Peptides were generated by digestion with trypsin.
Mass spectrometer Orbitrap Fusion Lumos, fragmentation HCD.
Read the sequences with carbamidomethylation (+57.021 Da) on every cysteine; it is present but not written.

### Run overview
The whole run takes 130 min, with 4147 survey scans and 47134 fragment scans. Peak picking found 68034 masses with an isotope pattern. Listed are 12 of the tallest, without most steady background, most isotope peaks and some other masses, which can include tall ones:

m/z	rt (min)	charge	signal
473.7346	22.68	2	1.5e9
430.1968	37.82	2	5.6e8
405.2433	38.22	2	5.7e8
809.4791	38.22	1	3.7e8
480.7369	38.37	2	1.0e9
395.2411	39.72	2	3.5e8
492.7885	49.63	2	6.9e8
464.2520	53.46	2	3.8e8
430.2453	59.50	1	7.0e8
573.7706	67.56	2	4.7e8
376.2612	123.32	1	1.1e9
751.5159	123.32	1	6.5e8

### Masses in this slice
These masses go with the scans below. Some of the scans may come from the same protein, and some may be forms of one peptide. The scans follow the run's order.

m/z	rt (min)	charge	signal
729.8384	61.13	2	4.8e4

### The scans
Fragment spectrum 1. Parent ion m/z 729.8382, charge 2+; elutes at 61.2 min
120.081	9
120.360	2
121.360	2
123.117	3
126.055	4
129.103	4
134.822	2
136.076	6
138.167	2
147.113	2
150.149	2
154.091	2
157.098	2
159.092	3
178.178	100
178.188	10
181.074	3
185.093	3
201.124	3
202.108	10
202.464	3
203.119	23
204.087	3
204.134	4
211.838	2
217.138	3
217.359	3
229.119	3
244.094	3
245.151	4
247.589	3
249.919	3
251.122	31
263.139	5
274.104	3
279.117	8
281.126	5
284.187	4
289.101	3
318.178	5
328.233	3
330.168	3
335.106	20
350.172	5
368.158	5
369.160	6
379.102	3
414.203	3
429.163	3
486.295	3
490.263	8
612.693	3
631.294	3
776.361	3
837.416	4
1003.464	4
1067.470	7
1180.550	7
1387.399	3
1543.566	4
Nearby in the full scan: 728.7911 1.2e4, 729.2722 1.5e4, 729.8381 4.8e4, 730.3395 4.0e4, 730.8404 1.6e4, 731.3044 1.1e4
Call: FMLDDM[Oxidation]SITANGK
Estimated confidence: confident, 99%
Alternative assignments: none close
Assignments: a2 (251.122), imm(F) (120.081), y5 (490.263), b2 (279.117), y10 (1067.470), y11 (1180.550), y3 (318.178), y2 (204.134), y8 (837.416), y1-H2O (129.103), y1 (147.113)

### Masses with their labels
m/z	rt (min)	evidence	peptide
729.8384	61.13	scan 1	FMLDDM[Oxidation]SITANGK